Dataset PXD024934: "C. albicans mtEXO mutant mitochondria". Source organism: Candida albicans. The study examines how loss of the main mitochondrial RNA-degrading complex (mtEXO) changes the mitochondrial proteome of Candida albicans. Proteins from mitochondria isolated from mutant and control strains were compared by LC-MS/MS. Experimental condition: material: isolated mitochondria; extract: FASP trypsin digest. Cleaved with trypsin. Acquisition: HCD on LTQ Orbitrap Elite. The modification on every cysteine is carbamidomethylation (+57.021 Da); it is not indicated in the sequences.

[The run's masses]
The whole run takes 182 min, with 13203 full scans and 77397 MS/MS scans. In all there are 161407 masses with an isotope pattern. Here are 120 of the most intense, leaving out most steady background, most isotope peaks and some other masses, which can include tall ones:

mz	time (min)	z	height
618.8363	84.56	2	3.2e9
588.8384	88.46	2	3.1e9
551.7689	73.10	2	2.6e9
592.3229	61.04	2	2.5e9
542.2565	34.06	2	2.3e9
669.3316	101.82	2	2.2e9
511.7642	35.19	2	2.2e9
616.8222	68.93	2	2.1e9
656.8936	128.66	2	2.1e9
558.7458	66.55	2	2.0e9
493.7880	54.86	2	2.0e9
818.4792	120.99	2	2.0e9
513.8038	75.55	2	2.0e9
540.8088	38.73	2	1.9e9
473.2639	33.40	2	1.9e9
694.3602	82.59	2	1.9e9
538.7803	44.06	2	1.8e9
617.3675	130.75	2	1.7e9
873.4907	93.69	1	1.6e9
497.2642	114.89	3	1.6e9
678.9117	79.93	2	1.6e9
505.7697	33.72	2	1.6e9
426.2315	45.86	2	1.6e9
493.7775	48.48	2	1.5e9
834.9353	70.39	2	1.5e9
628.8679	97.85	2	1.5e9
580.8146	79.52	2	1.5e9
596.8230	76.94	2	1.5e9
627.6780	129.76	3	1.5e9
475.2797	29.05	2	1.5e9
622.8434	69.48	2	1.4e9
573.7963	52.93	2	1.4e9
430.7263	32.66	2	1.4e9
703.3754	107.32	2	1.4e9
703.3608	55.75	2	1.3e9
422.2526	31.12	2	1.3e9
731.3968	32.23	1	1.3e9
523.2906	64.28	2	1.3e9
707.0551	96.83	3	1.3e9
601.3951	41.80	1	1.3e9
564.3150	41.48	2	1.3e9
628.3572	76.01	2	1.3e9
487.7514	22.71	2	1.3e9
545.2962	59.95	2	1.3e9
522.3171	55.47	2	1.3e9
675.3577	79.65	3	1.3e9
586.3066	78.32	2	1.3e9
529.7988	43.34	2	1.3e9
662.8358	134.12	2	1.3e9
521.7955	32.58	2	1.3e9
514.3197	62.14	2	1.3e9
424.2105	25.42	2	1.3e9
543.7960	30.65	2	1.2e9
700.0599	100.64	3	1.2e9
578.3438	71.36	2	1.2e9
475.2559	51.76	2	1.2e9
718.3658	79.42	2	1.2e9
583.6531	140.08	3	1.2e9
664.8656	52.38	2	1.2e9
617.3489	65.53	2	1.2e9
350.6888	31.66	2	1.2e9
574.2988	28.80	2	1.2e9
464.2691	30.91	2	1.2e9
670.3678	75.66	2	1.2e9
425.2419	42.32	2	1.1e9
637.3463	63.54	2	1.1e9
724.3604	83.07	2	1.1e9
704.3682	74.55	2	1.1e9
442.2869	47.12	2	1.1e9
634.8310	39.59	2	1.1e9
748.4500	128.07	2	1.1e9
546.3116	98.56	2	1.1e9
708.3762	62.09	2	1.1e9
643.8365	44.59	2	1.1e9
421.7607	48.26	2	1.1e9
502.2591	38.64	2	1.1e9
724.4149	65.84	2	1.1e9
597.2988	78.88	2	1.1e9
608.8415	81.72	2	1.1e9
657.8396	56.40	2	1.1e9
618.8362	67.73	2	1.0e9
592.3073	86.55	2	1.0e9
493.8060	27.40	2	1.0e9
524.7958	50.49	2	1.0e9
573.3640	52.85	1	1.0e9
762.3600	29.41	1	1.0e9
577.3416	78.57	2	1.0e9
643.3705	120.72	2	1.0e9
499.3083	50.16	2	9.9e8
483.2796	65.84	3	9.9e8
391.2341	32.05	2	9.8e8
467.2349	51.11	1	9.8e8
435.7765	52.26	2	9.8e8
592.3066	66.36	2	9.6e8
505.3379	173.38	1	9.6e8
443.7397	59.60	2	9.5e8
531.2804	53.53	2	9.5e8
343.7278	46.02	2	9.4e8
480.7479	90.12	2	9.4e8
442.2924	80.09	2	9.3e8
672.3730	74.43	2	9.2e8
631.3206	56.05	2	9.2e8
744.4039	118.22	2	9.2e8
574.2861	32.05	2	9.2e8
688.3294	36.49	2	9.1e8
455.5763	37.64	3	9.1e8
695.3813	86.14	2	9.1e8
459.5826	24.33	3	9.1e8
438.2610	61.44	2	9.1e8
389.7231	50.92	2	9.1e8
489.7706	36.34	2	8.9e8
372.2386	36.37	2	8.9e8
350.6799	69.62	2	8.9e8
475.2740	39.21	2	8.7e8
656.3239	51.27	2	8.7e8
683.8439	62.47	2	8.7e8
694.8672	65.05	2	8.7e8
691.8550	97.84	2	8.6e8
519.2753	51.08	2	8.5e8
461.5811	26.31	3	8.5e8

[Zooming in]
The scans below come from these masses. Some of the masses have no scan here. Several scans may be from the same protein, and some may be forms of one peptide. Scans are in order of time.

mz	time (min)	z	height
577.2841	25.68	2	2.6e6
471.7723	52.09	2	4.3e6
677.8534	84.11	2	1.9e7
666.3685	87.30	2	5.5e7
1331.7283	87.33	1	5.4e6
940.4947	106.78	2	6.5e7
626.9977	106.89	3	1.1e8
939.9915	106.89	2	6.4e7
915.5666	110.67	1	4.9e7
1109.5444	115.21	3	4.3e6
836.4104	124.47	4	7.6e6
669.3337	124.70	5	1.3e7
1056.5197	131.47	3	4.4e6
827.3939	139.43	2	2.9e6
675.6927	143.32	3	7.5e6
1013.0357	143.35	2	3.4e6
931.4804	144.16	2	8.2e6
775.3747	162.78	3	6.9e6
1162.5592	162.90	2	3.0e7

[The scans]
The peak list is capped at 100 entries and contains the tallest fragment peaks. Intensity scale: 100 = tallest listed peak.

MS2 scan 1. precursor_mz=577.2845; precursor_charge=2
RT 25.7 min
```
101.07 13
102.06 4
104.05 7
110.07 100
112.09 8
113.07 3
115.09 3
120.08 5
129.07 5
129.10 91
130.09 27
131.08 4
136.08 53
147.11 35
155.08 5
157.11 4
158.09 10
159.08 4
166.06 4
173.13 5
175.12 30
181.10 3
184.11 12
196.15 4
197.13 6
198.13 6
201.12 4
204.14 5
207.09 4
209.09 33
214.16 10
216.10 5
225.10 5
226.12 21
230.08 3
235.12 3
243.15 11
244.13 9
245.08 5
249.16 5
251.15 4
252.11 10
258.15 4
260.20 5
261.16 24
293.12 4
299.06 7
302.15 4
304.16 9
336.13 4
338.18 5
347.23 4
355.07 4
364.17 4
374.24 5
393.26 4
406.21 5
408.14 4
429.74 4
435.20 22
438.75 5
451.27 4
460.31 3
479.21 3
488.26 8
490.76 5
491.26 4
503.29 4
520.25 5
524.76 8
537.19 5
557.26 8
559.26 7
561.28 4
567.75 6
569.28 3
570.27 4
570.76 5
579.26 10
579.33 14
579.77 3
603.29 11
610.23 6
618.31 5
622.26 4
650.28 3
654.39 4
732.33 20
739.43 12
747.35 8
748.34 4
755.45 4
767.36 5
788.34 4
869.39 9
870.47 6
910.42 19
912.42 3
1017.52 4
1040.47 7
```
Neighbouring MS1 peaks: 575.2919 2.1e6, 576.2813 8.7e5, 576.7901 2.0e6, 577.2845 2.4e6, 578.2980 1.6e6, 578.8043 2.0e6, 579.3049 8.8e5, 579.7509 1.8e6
Ranked matches:
1. NKYEDEINK as its M+1 isotope: good, 90%
Explained peaks:
y1-H2O 129.10
imm(Y) 136.08
y1 147.11
y1-NH3 130.09
y2 261.16
b2-NH3 226.12
y7 910.42
b2 243.15
y2-NH3 244.13
y6 747.35
b3 406.21
y3 374.24
y5 618.31
internal-YEDE 537.19
y4 503.29
imm(E) 102.06
internal-YED 408.14
b5 650.28
Probably mixed in: LGIHEDAQNR, charge 2, m/z 576.79; its peaks: y1 175.12, y4 488.26, y5 603.29, y6 732.33, y7 869.39

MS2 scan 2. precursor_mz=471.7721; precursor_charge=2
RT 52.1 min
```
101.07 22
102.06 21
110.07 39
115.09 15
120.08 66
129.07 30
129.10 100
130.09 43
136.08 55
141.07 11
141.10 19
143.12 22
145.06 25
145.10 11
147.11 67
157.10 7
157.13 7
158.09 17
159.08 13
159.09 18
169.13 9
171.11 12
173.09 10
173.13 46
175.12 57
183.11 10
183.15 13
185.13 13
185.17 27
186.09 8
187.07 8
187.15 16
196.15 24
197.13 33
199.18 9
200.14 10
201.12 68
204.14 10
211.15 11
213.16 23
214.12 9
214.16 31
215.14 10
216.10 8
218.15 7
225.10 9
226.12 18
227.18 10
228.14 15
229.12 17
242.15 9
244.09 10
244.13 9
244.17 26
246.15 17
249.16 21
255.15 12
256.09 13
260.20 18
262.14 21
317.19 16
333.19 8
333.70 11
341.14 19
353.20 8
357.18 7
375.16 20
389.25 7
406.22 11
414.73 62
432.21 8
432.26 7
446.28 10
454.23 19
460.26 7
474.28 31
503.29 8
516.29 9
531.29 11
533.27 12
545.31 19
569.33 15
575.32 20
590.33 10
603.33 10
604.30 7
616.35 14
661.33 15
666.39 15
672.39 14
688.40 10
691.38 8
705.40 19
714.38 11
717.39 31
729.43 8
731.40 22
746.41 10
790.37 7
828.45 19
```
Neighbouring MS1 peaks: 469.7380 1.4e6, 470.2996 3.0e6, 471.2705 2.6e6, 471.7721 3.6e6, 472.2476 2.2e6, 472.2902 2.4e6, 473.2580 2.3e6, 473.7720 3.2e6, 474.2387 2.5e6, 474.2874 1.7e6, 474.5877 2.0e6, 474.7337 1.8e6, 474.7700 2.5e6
Ranked matches: unidentified

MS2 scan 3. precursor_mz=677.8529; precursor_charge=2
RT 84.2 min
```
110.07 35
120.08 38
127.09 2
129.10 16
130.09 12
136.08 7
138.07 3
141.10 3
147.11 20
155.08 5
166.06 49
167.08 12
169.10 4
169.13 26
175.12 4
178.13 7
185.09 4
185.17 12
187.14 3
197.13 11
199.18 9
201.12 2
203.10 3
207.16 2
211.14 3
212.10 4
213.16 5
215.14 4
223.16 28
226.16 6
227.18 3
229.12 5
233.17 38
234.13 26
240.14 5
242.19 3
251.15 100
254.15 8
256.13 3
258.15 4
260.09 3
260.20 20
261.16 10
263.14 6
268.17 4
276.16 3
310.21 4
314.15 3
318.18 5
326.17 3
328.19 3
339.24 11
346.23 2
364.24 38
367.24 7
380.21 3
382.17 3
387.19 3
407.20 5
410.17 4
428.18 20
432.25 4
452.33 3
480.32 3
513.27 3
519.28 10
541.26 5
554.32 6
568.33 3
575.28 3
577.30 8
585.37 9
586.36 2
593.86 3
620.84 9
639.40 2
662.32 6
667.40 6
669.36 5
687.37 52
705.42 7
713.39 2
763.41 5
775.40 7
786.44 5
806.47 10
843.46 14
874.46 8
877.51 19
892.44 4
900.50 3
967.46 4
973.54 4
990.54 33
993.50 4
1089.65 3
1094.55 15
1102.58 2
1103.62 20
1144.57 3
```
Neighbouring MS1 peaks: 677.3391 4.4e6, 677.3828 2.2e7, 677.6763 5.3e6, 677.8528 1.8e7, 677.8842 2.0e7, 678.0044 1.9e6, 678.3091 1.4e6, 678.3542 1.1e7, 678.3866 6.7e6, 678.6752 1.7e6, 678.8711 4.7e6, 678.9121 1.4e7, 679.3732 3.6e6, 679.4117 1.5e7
Ranked matches:
1. FITTESVGLMEK: firm, 99%
Explained peaks:
a2 233.17
imm(F) 120.08
y1 147.11
y1-H2O 129.10
y10 1094.55
y1-NH3 130.09
b2 261.16
y5 577.30
y3 407.20
y7 763.41
y2-H2O 258.15
y9 993.50
y8 892.44
y2 276.16
Probably mixed in: IHLFGVPASGDLK, charge 2, m/z 677.38; its peaks: b2 251.15, y2 260.20, b3 364.24, y4 432.25, y5 519.28, b5 568.33, b6 667.40, y7 687.37, y8 786.44, y9 843.46, y11 1103.62

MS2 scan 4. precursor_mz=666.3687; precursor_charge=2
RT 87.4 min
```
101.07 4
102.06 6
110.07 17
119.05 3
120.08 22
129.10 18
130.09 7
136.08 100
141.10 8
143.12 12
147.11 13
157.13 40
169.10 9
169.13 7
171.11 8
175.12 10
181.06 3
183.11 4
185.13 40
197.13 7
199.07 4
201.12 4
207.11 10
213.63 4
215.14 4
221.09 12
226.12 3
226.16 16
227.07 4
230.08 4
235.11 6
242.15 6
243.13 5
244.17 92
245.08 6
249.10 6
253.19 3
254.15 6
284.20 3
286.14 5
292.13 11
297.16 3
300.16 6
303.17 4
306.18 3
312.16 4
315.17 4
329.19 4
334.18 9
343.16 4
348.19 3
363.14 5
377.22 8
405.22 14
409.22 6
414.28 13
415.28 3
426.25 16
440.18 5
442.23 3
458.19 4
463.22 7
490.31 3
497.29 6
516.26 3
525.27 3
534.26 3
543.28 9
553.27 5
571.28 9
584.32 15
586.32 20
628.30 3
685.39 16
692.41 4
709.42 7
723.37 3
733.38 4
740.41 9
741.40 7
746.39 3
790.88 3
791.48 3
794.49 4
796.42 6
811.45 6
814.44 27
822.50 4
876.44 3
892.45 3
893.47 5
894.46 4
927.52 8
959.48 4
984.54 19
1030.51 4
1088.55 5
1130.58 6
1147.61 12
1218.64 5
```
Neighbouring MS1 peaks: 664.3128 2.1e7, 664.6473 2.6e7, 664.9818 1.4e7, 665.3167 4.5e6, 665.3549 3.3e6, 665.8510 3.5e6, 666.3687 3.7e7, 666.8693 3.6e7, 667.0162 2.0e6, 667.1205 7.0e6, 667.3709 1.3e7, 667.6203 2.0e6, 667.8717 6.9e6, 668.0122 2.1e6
Ranked matches:
1. IAYGIEVGDGIPK: firm, 99%
Explained peaks:
imm(Y) 136.08
y2 244.17
b2 185.13
a2 157.13
y8 814.44
y6 586.32
y10 984.54
y1-H2O 129.10
y2-H2O 226.16
y7 685.39
b4 405.22
y1 147.11
internal-GI-CO 143.12
internal-YG 221.09
y11 1147.61
internal-AYG 292.13
internal-AY-CO 207.11
internal-YGI 334.18
internal-GI 171.11
y9 927.52
a4 377.22
internal-YGIE 463.22
y1-NH3 130.09
internal-GIE 300.16
internal-AY 235.11
y11-NH3 1130.58
y8-H2O 796.42
imm(E) 102.06
internal-IE 243.13
y12 1218.64
internal-EVG 286.14
internal-IE-CO 215.14
internal-GDGI 343.16
internal-GDG 230.08
b3 348.19

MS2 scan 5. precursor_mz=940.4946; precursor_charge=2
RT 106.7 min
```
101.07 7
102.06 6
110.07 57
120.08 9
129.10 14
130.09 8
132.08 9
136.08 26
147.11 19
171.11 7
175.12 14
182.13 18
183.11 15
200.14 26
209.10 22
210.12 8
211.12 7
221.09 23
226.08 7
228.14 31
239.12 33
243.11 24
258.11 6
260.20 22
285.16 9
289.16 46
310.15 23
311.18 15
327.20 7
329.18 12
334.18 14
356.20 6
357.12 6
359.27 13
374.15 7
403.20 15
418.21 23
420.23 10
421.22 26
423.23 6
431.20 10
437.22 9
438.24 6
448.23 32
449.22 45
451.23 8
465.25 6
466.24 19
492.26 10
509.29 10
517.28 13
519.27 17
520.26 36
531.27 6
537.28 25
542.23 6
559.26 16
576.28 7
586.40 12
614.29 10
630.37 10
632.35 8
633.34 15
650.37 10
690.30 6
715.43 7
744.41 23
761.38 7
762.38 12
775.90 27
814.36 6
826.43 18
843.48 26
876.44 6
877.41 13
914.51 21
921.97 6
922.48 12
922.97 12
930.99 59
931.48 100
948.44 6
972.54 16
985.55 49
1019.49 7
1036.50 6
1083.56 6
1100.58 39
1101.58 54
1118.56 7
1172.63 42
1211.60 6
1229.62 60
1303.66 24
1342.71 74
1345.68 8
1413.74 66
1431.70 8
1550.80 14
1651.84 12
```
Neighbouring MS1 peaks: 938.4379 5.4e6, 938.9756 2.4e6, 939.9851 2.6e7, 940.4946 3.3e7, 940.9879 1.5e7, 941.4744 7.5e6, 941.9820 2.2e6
Ranked matches:
1. QVTHALEDAAVNLVEGGR as its M+1 isotope: firm, 99%
Explained peaks:
p-NH3++ 931.48
y13 1342.71
y14 1413.74
y12 1229.62
p-H2O++ 930.99
imm(H) 110.07
y11 isotope 1101.58
y10 985.55
y3 289.16
b4-NH3 449.22
y11 1100.58
b5-NH3 520.26
internal-TH 239.12
b2 228.14
y15++ 775.90
a2 200.14
b5 537.28
internal-THA 310.15
y7 744.41
y4 418.21
internal-HA 209.10
y9 914.51
b4 466.24
y16++ 826.43
b5-H2O 519.27
b3-H2O 311.18
b6-NH3 633.34
y1 175.12
y15 1550.80
y5 517.28
b8-NH3 877.41
y16 1651.84
b3 329.18
b7-NH3 762.38
y6 630.37
b6 650.37
a5 509.29
internal-AVN 285.16
b6-H2O 632.35
b2-H2O 210.12
b13-NH3 1345.68
internal-HALE 451.23
internal-TH-CO 211.12
internal-AV 171.11
internal-VNL 327.20
a1 101.07
b11-NH3 1118.56
b10-NH3 1019.49
y12-H2O 1211.60
internal-THAL 423.23
internal-AAVN 356.20
y11-NH3 1083.56
internal-DAA 258.11
b8-H2O 876.44
b9-NH3 948.44
imm(E) 102.06

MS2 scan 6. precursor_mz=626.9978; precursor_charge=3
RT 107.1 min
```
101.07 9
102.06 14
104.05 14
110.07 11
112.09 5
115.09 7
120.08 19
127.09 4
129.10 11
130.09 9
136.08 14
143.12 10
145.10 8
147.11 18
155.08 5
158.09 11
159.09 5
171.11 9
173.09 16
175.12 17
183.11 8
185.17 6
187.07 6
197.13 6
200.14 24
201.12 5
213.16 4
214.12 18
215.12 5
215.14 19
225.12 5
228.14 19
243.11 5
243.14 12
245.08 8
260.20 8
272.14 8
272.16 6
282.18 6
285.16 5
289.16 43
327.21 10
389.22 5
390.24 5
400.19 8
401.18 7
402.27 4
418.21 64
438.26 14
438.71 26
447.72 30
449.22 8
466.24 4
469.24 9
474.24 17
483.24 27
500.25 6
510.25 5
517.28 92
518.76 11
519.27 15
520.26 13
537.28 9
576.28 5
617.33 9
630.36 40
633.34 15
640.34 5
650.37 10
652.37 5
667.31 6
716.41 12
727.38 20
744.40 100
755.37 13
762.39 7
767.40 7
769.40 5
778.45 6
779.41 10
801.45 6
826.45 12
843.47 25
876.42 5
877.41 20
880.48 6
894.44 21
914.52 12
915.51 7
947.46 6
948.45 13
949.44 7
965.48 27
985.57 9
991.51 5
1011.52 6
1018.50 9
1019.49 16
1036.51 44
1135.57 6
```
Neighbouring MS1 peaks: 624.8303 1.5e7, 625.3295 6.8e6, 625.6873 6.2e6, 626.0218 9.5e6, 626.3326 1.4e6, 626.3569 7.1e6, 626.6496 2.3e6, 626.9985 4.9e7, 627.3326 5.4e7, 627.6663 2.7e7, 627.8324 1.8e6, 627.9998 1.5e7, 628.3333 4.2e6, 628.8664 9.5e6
Ranked matches:
1. QVTHALEDAAVNLVEGGR: firm, 99%
Explained peaks:
y7 744.40
y5 517.28
y4 418.21
b10 1036.51
y3 289.16
y6 630.36
b8++ 447.72
b9 965.48
b9++ 483.24
b8-H2O++ 438.71
y8 843.47
a2 200.14
b8 894.44
b8-NH3 877.41
y7-NH3 727.38
b2 228.14
internal-LE-CO 215.14
internal-VN 214.12
b9-H2O++ 474.24
y1 175.12
b10-NH3 1019.49
b5-H2O 519.27
b6-NH3 633.34
imm(E) 102.06
b5-NH3 520.26
b9-NH3 948.45
y8-NH3 826.45
internal-LE 243.14
b10++ 518.76
imm(H) 110.07
y1-NH3 158.09
internal-AV-CO 143.12
b7 779.41
b6 650.37
internal-VNL 327.21
b10-H2O 1018.50
a1 101.07
internal-AV 171.11
b5 537.28
y3-NH3 272.14
y4-H2O 400.19
internal-VT-H2O 183.11
b4-NH3 449.22
internal-ED 245.08
b7-NH3 762.39
y4-NH3 401.18
b9-H2O 947.46
internal-DA 187.07
y5-NH3 500.25
internal-LV-CO 185.17
internal-VT 201.12
b8-H2O 876.42
internal-AVN 285.16
internal-LE-H2O 225.12
imm(R-NH3) 112.09
y2-NH3 215.12
b10-NH3++ 510.25
b4 466.24
internal-LV 213.16

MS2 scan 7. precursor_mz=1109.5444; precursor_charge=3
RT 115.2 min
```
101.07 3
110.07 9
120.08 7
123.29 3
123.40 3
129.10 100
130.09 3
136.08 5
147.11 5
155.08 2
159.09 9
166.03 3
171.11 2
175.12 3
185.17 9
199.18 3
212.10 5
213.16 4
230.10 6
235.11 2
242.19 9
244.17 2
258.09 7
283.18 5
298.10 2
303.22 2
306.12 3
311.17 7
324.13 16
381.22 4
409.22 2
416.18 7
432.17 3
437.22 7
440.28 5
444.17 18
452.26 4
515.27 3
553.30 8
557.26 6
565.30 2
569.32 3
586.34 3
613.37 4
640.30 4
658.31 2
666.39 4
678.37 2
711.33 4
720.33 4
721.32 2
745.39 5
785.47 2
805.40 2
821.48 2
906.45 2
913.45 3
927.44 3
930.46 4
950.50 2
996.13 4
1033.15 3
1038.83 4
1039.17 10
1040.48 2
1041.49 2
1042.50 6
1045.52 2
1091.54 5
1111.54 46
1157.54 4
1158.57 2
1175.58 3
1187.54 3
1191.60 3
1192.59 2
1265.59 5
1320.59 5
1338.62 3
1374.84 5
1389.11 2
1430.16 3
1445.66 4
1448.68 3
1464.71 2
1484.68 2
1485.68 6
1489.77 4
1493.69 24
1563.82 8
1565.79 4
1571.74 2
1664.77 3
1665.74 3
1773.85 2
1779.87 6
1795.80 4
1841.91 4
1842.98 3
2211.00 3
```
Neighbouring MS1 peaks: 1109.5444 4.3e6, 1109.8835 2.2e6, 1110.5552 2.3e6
Ranked matches:
1. VLKPGGVFGVYEWVMTDKYDETNEEHRK: firm, 99%
Explained peaks:
y1-H2O 129.10
y25++ 1493.69
y26+++ isotope 1039.17
imm(W) 159.09
a2 185.17
imm(H) 110.07
imm(F) 120.08
internal-PGGV 311.17
y8 1042.50
internal-PGG 212.10
y3 440.28
internal-KPG 283.18
y1 147.11
y10 1320.59
imm(Y) 136.08
y26+++ 1038.83
y9 1157.54
y14 1795.80
b2 213.16
y25+++ 996.13
y21++ 1338.62
y11 1448.68
y7 913.45
y1-NH3 130.09
y4 569.32
y13 1664.77
y25-H2O++ 1484.68
y2 303.22

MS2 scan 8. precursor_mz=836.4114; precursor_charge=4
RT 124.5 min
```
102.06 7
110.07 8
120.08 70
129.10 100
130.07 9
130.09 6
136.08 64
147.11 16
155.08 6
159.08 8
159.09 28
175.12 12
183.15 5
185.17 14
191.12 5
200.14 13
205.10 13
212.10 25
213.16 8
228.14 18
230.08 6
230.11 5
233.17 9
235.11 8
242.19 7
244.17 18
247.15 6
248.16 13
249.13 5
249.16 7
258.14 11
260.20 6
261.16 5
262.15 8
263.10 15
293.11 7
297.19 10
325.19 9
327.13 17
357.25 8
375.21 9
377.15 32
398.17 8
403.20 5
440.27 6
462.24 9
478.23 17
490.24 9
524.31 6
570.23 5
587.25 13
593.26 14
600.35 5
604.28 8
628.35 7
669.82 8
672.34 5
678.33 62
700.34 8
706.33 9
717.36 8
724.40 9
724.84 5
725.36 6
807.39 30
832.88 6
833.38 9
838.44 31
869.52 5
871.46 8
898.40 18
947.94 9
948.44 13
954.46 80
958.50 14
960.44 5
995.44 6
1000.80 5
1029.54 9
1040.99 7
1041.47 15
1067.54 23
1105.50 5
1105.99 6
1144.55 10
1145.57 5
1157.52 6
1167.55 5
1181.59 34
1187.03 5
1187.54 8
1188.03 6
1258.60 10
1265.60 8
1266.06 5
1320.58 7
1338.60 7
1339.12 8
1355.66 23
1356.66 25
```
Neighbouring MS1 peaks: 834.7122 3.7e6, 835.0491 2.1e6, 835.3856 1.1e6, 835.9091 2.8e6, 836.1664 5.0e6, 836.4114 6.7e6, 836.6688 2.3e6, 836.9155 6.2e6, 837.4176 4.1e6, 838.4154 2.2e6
Compared with scan 7, this peptide measures about 16.01 Da heavier. Shared peaks include that scan's b2, y1, y3, y9, y10 and y21++.
Ranked matches:
1. VLKP[Oxidation]GGVFGVYEWVMTDKYDETNEEHRK: good, 90%
Explained peaks:
y1-H2O 129.10
imm(F) 120.08
imm(Y) 136.08
imm(W) 159.09
y14++ 898.40
y1 147.11
a2 185.17
y15++ isotope 948.44
y15++ 947.94
y13++ isotope 833.38
b2 213.16
y18++ isotope 1187.54
imm(H) 110.07
y16++ 1040.99
imm(E) 102.06
y21++ 1338.60
y10 1320.58
y13++ 832.88
y3 440.27
y1-NH3 130.09
y9 1157.52
y11++ 724.84
y18++ 1187.03
y17++ 1105.50
Probably mixed in: FGIPNDASFAEYITK, charge 2, m/z 836.92; its peaks: b2 205.10, y2 248.16, y4 524.31, y7 871.46, y8 958.50, y10 1144.55, y11 1258.60, y12 1355.66

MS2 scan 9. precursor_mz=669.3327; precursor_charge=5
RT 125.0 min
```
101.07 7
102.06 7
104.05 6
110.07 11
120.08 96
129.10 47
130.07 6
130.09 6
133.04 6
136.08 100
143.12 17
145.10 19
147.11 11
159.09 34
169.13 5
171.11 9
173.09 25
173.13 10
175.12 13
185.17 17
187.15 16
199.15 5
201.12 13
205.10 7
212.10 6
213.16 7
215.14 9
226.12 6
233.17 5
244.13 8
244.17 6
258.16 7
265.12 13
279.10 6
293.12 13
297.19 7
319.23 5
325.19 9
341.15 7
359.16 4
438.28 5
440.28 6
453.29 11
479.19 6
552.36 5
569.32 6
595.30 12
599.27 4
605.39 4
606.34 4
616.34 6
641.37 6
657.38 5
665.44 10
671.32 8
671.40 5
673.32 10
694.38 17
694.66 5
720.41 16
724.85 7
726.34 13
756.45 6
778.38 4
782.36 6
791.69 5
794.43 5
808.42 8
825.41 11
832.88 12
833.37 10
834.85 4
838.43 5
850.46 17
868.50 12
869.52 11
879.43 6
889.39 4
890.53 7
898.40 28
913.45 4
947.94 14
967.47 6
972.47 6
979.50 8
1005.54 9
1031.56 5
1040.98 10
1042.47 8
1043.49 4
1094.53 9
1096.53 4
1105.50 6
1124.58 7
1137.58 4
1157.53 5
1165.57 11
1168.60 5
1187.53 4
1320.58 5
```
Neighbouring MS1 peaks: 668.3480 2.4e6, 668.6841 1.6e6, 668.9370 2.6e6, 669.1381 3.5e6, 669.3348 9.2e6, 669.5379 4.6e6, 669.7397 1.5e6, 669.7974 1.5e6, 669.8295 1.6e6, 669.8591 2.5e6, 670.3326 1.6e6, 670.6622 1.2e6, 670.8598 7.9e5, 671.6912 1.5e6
The same neutral mass as scan 8, at another charge. Recurring here: scan 8's y9, y10, y11++, y13++, y14++, y15++, y16++ and y17++.
Ranked matches:
1. VLKP[Oxidation]GGVFGVYEWVMTDKYDETNEEHRK: firm, 98%
Explained peaks:
imm(Y) 136.08
imm(F) 120.08
y1-H2O 129.10
imm(W) 159.09
y14++ 898.40
a2 185.17
y15++ 947.94
y13++ 832.88
y1 147.11
imm(H) 110.07
y16++ 1040.98
imm(E) 102.06
y11++ 724.85
b2 213.16
y3 440.28
y17++ 1105.50
y12++ 782.36
imm(M) 104.05
y1-NH3 130.09
y4 569.32
y9 1157.53
y10 1320.58
y18+++ 791.69
y14+++ 599.27
y7 913.45
y14-H2O++ 889.39

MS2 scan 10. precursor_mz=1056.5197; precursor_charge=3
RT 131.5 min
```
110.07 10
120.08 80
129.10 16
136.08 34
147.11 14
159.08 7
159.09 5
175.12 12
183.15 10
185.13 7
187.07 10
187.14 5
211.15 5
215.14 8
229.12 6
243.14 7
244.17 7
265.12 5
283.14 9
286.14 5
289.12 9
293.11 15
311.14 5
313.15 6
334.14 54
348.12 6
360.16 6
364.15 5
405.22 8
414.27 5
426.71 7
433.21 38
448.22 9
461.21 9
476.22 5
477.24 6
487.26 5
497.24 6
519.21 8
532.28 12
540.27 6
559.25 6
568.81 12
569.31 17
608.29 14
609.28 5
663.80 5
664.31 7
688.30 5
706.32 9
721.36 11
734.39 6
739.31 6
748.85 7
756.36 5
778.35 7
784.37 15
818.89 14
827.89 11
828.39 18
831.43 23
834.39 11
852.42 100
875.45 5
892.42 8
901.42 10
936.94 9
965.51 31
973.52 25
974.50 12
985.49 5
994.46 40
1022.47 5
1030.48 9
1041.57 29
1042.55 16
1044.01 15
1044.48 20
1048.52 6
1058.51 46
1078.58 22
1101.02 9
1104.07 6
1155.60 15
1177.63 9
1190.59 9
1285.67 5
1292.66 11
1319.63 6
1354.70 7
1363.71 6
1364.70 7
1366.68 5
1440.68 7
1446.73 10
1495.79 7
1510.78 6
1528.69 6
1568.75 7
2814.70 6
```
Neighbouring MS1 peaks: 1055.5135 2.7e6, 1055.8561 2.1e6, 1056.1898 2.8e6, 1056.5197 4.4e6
Ranked matches: no confident match

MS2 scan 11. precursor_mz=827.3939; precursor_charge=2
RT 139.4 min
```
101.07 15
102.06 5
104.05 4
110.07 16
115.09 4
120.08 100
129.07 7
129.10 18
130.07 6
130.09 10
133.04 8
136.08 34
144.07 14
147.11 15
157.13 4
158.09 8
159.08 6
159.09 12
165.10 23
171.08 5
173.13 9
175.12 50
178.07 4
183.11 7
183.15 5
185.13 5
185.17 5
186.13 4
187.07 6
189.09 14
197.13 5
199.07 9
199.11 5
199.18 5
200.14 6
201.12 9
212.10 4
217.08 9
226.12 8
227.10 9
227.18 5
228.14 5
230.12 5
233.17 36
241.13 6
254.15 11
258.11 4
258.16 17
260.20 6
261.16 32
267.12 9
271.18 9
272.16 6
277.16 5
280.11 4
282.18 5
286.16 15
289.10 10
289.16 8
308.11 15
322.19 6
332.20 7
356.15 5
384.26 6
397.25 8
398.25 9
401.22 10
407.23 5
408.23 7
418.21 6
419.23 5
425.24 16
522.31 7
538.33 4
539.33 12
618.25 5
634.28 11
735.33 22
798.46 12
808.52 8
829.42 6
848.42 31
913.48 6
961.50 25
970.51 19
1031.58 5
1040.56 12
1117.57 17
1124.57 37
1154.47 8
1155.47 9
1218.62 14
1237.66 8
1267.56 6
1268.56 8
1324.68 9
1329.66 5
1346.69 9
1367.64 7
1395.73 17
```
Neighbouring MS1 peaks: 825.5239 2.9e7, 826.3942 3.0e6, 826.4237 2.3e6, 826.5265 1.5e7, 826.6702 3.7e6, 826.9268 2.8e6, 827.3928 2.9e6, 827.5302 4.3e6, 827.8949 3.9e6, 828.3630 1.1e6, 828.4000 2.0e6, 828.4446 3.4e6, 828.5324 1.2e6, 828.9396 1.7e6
Ranked matches:
1. FCQTFGDYLTVFR: firm, 99%
Explained peaks:
imm(F) 120.08
y1 175.12
imm(Y) 136.08
y8 970.51
y9 1117.57
imm(Q) 101.07
b2 308.11
y10 1218.62
y6 798.46
y11 1346.69
imm(C(cam)) 133.04
y1-NH3 158.09
y4 522.31
y2 322.19
y7 913.48
y11-NH3 1329.66
a2 280.11

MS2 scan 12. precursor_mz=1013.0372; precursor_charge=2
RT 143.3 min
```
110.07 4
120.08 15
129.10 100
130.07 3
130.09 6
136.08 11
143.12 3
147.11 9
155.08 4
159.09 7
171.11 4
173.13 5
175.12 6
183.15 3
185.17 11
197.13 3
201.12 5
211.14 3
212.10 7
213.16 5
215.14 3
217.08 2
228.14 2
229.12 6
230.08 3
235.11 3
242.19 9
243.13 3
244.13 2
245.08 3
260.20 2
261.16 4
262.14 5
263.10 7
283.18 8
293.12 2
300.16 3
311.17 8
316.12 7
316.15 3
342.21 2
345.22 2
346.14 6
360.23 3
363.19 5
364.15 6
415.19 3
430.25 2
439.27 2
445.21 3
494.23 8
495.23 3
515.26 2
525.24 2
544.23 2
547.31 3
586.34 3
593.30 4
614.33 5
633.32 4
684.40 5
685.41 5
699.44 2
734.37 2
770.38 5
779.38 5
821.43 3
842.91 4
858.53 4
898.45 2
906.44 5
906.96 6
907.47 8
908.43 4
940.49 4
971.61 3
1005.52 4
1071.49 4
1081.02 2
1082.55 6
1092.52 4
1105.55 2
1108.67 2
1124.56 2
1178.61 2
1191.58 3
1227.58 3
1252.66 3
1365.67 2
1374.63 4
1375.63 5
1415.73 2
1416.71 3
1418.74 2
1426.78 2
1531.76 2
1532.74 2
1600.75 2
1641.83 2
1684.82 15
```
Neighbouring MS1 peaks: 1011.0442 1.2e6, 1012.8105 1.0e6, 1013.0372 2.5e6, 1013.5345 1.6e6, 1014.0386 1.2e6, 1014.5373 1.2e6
Against scan 7, this peptide measures about 1301.55 Da lighter. Recurring here: scan 7's b2 and y1. Shifted by that mass, divided by the ion's charge: scan 7's y25++ to 842.91 (y15++ here).
Ranked matches:
1. VLKPGGVFGVYEWVMTDK: firm, 99%
Explained peaks:
y1-H2O 129.10
y15 1684.82
imm(F) 120.08
a2 185.17
imm(Y) 136.08
y1 147.11
y4 494.23
internal-KPG 283.18
y16++ isotope 907.47
internal-PGGV 311.17
internal-PGG 212.10
imm(W) 159.09
y1-NH3 130.09
y16++ 906.96
y3 363.19
y6 779.38
y2 262.14
b2 213.16
y8 1071.49
y7 908.43
y15++ 842.91
y5 593.30
y10 1227.58
y2-H2O 244.13
y16-NH3++ 898.45
internal-PGGVFG 515.26
b13-NH3 1415.73
Probably mixed in: FDTVDEAVELANDSDYGLAAGIHSADVNK, charge 3, m/z 1012.81; its peaks: y2 261.16, b2 263.10, y3 360.23, b3 364.15, y6 633.32, y7 770.38, y9 940.49

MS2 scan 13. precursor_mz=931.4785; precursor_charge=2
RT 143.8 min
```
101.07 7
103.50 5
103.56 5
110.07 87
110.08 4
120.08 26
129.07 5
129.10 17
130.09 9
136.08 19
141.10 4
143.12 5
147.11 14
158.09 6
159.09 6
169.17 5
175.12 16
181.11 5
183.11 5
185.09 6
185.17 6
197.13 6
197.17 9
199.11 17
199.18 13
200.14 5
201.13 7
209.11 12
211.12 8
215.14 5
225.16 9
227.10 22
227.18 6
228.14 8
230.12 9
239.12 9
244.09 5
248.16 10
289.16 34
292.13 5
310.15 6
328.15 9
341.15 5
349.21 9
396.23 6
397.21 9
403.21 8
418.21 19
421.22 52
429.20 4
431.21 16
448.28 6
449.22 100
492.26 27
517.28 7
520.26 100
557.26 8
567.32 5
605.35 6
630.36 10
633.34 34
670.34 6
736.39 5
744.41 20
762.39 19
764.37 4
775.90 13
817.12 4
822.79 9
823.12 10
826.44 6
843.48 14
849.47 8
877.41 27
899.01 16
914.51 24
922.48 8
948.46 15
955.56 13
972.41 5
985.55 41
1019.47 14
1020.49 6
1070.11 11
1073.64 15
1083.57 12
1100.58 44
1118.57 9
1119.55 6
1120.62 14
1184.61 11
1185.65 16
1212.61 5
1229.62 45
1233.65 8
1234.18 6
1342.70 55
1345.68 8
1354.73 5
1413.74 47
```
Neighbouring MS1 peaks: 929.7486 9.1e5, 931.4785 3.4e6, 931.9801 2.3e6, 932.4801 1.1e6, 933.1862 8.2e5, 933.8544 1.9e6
Relative to scan 6, this peptide measures about 17.03 Da lighter. Recurring here: scan 6's y1, y3, y4, y5, y6, y7 and y8. Moved by the same mass: scan 6's b4 to 449.22, b5 to 520.26, b6 to 633.34, b7 to 762.39, b8 to 877.41.
Ranked matches:
1. [Gln->pyro-Glu]-QVTHALEDAAVNLVEGGR: firm, 99%
Explained peaks:
b4 449.22
b5 520.26
imm(H) 110.07
y13 1342.70
a4 421.22
y14 1413.74
y12 1229.62
y11 1100.58
y10 985.55
b6 633.34
y3 289.16
b8 877.41
a5 492.26
y9 914.51
y7 744.41
y4 418.21
b7 762.39
b4-H2O 431.21
y1 175.12
b9 948.46
y8 843.48
y15++ 775.90
internal-HA 209.11
y6 630.36
internal-TH 239.12
b11 1118.57
internal-NL 228.14
p-H2O++ 922.48
b13 1345.68
internal-TH-CO 211.12
y5 517.28
internal-VT 201.13
imm(Q) 101.07
a6 605.35
y1-NH3 158.09
y8-NH3 826.44
internal-HA-CO 181.11
internal-NL-CO 200.14
a2 183.11
internal-EGG 244.09
internal-ALED 429.20

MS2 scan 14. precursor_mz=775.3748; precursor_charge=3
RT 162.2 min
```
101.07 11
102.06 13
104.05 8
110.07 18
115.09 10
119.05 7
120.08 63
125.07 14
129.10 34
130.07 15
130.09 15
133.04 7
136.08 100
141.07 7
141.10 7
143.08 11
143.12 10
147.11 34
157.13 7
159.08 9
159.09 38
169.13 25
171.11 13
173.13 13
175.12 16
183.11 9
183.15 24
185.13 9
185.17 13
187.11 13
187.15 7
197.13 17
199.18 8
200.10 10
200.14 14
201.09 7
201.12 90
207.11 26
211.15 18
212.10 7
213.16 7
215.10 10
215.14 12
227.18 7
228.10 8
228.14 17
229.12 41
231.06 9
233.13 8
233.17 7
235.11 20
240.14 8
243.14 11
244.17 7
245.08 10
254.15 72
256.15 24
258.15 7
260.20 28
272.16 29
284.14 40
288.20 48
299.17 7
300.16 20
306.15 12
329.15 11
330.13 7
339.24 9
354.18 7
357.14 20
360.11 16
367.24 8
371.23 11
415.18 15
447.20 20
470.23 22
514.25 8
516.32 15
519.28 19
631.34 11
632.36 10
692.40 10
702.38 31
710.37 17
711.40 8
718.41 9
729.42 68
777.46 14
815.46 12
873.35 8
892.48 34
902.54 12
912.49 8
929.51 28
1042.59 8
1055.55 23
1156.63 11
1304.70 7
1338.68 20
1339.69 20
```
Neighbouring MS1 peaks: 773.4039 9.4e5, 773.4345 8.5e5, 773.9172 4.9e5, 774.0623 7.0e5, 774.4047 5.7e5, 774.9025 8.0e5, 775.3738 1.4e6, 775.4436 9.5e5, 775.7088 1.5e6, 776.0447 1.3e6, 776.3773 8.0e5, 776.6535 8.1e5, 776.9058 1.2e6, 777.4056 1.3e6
Ranked matches:
1. DLADVDDEIPWYYPLSGDLK: firm, 99%
Explained peaks:
imm(Y) 136.08
a2 201.12
y7 729.42
b2 229.12
imm(W) 159.09
y1-H2O 129.10
y8 892.48
y1 147.11
a3 272.16
y2 260.20
y9 1055.55
internal-PLSGD 470.23
y11 isotope 1339.69
internal-PWY 447.20
b3 300.16
y11 1338.68
y5 519.28
internal-DDE 360.11
y1-NH3 130.09
b4 415.18
imm(E) 102.06
internal-LSG-H2O 240.14
b8 873.35
b5 514.25
internal-LSG 258.15
internal-DVD 330.13
Probably mixed in: GTIVPVGLGATSLNINLADLDLR, charge 3, m/z 774.78; its peaks: b2 159.08, y1 175.12, y2 288.20, b4 371.23, y4 516.32, y5 631.34, y6 702.38, y8 929.51, y9 1042.59

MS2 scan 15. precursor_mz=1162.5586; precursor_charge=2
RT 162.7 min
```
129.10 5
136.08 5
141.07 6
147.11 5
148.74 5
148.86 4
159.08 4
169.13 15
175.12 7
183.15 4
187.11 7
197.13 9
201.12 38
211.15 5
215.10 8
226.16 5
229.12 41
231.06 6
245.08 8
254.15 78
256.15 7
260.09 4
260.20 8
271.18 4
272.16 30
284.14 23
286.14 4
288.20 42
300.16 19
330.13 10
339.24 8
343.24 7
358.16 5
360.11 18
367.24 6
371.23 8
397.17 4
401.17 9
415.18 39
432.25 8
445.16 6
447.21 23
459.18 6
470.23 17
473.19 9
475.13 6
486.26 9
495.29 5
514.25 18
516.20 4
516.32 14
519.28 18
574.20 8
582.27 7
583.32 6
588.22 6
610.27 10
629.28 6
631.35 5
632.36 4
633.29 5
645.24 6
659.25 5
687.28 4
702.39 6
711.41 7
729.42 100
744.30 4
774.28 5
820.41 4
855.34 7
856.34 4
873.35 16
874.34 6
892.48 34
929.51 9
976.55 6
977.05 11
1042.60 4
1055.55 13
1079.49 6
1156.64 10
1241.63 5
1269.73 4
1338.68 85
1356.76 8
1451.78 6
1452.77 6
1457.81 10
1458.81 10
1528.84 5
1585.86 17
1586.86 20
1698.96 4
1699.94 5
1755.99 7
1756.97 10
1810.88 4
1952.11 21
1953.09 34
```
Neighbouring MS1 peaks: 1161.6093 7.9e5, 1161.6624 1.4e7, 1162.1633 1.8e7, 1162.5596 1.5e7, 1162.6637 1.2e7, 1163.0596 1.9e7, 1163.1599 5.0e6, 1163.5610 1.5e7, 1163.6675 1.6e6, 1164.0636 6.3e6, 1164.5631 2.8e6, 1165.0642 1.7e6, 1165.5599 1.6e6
The same neutral mass as scan 14, at another charge and at about the same time. Recurring here: scan 14's b8, y1, y2, y5, y7, y8, y9 and y11.
Ranked matches:
1. DLADVDDEIPWYYPLSGDLK: firm, 99%
Explained peaks:
y7 729.42
y11 1338.68
b2 229.12
b4 415.18
a2 201.12
y8 892.48
a3 272.16
internal-PW 284.14
internal-PWY 447.21
b3 300.16
y5 519.28
internal-DDE 360.11
b5 514.25
internal-PLSGD 470.23
b8 873.35
y9 1055.55
internal-PWYY 610.27
internal-DVD 330.13
internal-ADVD 401.17
internal-DDEI 473.19
a5 486.26
internal-DV 215.10
y2 260.20
internal-DE 245.08
y4 432.25
internal-PW-CO 256.15
internal-DV-CO 187.11
y7-H2O 711.41
b8-H2O 855.34
internal-DVDD 445.16
y12 isotope 1452.77
internal-VDDE 459.18
b6 629.28
internal-DD 231.06
y12 1451.78
internal-PLSGDL 583.32
internal-IP 211.15
internal-DEI 358.16
imm(Y) 136.08
y1 147.11
y10 1241.63
y1-H2O 129.10
internal-IP-CO 183.15
y15 1810.88
b4-H2O 397.17
y6 632.36
internal-ADV 286.14
internal-PWYYPL 820.41
internal-SGD 260.09
Probably mixed in: GTIVPVGLGATSLNINLADLDLR, charge 2, m/z 1161.66; its peaks: b2 159.08, y1 175.12, y2 288.20, b4 371.23, y4 516.32, y5 631.35, y8 929.51, y9 1042.60, y10 1156.64, y12 1356.76, y13 1457.81, y14 1528.84, y15 1585.86, y16 1698.96

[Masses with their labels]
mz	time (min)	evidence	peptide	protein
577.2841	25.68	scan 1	NKYEDEINK as its M+1 isotope	-
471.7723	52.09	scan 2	not assigned	-
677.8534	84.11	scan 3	FITTESVGLMEK	ERG6
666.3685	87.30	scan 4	IAYGIEVGDGIPK	ERG6
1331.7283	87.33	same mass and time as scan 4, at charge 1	IAYGIEVGDGIPK	ERG6
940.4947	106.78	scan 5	QVTHALEDAAVNLVEGGR as its M+1 isotope	ERG6
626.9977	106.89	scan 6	QVTHALEDAAVNLVEGGR	ERG6
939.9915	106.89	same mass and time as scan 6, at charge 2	QVTHALEDAAVNLVEGGR	ERG6
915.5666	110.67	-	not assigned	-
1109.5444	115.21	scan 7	VLKPGGVFGVYEWVMTDKYDETNEEHRK	ERG6
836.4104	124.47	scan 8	VLKP[Oxidation]GGVFGVYEWVMTDKYDETNEEHRK	ERG6
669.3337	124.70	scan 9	VLKP[Oxidation]GGVFGVYEWVMTDKYDETNEEHRK	ERG6
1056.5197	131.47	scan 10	not assigned	-
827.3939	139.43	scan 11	FCQTFGDYLTVFR	ERG6
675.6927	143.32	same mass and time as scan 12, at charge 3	VLKPGGVFGVYEWVMTDK	ERG6
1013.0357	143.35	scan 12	VLKPGGVFGVYEWVMTDK	ERG6
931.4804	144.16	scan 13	[Gln->pyro-Glu]-QVTHALEDAAVNLVEGGR	ERG6
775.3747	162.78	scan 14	DLADVDDEIPWYYPLSGDLK	ERG6
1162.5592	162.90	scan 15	DLADVDDEIPWYYPLSGDLK	ERG6

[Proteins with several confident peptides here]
- Scans 3, 4, 5, 6, 7, 8, 9, 11, 12, 13, 14 and 15: 7 peptides of Sterol 24-C-methyltransferase (ERG6, O74198). These scans cover residues 216-256, 279-311, 318-329 and 339-356 of its 376 residues.